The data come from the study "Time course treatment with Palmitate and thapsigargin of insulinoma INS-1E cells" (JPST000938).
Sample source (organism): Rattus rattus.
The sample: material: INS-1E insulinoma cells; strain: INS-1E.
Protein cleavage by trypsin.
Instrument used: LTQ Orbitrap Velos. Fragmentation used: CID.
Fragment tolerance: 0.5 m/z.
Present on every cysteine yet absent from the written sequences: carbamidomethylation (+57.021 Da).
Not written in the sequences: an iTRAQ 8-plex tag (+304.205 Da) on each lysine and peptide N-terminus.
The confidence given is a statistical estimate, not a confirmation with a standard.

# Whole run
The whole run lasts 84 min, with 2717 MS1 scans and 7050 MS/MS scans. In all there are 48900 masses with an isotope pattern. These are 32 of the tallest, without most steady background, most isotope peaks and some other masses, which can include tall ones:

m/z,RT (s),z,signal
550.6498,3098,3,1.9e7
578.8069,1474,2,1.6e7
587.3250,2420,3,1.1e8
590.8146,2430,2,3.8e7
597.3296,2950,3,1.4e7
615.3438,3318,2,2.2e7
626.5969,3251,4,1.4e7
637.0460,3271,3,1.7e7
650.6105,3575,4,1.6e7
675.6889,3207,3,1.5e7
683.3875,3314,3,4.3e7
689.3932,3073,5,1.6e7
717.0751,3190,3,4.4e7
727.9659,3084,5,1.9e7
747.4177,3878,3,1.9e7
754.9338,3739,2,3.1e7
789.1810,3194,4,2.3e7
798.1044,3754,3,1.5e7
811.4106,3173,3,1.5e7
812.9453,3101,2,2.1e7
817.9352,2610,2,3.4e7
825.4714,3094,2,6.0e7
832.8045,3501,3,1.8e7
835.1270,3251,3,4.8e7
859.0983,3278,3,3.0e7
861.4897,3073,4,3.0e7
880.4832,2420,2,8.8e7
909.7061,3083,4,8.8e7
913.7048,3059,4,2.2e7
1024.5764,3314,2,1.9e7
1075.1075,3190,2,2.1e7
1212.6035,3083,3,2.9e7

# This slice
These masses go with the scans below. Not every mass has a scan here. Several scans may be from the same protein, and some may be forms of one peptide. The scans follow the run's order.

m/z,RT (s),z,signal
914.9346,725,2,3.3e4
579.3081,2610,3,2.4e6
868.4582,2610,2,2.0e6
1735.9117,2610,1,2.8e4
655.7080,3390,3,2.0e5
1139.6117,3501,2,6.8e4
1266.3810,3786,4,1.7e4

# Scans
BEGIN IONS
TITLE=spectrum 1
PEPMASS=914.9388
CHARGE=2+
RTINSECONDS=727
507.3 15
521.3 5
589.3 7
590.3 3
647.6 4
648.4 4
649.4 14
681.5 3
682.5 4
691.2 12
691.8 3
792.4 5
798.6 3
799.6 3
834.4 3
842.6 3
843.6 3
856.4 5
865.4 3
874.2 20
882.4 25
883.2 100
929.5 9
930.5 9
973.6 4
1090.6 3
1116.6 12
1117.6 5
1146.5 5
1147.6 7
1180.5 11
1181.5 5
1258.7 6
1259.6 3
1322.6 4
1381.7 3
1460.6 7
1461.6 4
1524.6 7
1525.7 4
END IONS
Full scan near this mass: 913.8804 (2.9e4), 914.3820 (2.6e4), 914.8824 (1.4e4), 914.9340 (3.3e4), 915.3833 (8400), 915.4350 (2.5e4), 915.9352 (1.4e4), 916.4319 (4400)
Sequence: SEQPQVSM(+15.99)DTGSSR [90%]
Annotated peaks:
507.3,y_5
521.3,b_2
649.4,b_3
973.6,b_6
1180.5,y_11
1181.5,y_11+i
1322.6,b_9

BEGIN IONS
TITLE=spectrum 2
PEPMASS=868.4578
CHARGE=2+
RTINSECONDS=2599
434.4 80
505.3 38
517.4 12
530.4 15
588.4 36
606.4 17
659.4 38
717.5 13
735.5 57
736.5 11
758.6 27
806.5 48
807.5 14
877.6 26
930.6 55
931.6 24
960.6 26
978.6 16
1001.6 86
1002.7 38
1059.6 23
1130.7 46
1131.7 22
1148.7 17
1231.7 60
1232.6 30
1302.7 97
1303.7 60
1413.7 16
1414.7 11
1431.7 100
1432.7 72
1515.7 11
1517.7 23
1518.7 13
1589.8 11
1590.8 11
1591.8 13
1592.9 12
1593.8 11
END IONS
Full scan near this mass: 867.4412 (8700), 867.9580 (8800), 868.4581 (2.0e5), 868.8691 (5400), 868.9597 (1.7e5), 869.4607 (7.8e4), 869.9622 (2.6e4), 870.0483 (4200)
Sequence: EATEAATVAAAAEAR [99%]
Annotated peaks:
434.4,b_1
505.3,b_2
517.4,y_5
588.4,y_6
606.4,b_3
659.4,y_7
717.5,b_4-H2O
735.5,b_4
736.5,b_4+i
758.6,y_8
806.5,b_5
807.5,b_5+i
877.6,b_6
930.6,y_10
931.6,y_10+i
960.6,b_7-H2O
978.6,b_7
1001.6,y_11
1002.7,y_11+i
1059.6,b_8-H2O
1130.7,y_12
1131.7,y_12+i
1148.7,b_9
1231.7,y_13
1232.6,y_13+i
1302.7,y_14
1303.7,y_14+i

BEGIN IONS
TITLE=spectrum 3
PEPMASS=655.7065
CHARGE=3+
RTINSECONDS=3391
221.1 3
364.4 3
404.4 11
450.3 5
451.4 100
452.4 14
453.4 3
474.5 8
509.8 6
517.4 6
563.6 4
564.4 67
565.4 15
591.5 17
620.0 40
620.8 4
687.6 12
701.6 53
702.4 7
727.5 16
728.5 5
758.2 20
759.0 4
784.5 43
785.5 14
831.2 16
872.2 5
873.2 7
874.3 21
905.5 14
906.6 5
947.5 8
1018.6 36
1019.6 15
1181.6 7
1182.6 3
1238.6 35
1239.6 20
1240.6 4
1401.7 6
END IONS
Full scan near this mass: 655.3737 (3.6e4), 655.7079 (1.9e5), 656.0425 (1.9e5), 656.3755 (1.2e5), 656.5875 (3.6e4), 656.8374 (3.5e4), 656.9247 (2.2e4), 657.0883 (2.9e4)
Sequence: VLGTDDLYGYLK [99%]
Annotated peaks:
364.4,y_3^2
404.4,b_1
451.4,y_1
452.4,y_1+i
474.5,y_5^2
509.8,b_7^2
517.4,b_2
564.4,y_2
565.4,y_2+i
591.5,b_8^2
620.0,b_9^2
687.6,y_9-H2O^2
701.6,b_10^2
727.5,y_3
728.5,y_3+i
758.2,b_11^2
784.5,y_4
785.5,y_4+i
905.5,b_6
906.6,b_6+i
947.5,y_5
1018.6,b_7
1019.6,b_7+i
1181.6,b_8
1182.6,b_8+i
1238.6,b_9
1239.6,b_9+i
1401.7,b_10

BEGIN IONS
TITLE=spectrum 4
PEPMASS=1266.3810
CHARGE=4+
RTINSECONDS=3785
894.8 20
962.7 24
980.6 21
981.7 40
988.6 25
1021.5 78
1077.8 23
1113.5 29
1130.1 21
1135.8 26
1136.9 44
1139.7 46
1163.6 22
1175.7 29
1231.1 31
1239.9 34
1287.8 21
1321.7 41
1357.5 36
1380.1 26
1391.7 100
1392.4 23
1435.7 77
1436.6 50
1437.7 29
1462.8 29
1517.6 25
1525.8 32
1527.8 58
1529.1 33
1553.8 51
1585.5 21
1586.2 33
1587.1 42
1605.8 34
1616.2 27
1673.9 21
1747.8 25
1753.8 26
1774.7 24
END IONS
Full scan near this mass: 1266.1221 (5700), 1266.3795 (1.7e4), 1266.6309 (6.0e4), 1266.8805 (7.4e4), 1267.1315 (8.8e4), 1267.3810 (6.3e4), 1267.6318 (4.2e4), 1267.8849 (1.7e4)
Sequence: unidentified

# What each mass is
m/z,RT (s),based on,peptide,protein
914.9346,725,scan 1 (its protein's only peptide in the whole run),SEQPQVSM(+15.99)DTGSSR,Ash1l (rests on one peptide)
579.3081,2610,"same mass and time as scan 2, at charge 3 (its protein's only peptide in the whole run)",EATEAATVAAAAEAR,Vat1 (rests on one peptide)
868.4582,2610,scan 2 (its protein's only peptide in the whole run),EATEAATVAAAAEAR,Vat1 (rests on one peptide)
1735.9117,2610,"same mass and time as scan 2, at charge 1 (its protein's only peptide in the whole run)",EATEAATVAAAAEAR,Vat1 (rests on one peptide)
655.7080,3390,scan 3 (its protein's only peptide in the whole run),VLGTDDLYGYLK,Csnk2a2 (rests on one peptide)
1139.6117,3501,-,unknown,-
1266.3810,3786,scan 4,unknown,-